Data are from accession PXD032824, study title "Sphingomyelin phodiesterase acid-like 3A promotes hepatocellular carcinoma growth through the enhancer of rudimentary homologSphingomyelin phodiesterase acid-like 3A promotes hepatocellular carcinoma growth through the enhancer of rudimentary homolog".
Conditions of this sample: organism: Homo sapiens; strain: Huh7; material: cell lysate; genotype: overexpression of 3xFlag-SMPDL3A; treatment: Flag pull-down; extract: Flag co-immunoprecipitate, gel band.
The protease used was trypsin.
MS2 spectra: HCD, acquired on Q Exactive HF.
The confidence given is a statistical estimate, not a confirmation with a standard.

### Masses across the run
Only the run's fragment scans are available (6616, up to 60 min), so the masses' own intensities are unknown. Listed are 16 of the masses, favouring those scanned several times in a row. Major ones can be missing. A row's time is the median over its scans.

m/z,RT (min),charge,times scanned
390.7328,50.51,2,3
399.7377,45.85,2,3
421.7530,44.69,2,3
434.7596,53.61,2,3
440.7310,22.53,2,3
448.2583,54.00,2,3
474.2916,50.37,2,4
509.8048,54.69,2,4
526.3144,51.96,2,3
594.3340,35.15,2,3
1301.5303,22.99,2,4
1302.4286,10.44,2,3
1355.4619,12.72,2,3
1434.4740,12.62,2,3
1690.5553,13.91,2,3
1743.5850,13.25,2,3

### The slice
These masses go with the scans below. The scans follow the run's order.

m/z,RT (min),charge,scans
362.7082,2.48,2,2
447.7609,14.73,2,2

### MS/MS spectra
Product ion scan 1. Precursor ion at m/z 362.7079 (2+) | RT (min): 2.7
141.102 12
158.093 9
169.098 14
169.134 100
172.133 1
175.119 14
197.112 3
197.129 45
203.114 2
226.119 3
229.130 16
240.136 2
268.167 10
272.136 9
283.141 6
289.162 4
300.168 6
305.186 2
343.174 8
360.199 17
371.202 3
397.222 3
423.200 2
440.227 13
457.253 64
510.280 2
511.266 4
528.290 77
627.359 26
Candidate: PVAPAGGR
Chance of being right: 99%
Could also be: none
Annotation:
- int(AP-28), 141.102
- y1-17, 158.093
- int(AP), 169.098
- a2, 169.134
- y1, 175.119
- b2, 197.129
- int(PAG), 226.119
- y5^2, 229.130
- int(APA), 240.136
- b3, 268.167
- y3-17, 272.136
- int(PAGG), 283.141
- y3, 289.162
- y4-17, 343.174
- y4, 360.199
- y5-17, 440.227
- y5, 457.253
- y6-17, 511.266
- y6, 528.290
- y7, 627.359

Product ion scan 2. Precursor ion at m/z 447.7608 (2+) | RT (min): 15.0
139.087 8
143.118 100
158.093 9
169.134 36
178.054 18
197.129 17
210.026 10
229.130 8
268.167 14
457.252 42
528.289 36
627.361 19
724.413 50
Relative to scan 1, this peptide measures about 170.11 Da heavier. Recurring here: scan 1's y5, y5^2, y6 and y7.
Candidate: GLPVAPAGGR
Chance of being right: 90%
Could also be: none
Annotation:
- a2, 143.118
- y1-17, 158.093
- int(PV-28), 169.134
- int(PV), 197.129
- y5^2, 229.130
- b3, 268.167
- y5, 457.252
- y6, 528.289
- y7, 627.361
- y8, 724.413

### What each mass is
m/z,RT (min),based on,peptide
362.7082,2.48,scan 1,PVAPAGGR
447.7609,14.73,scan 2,GLPVAPAGGR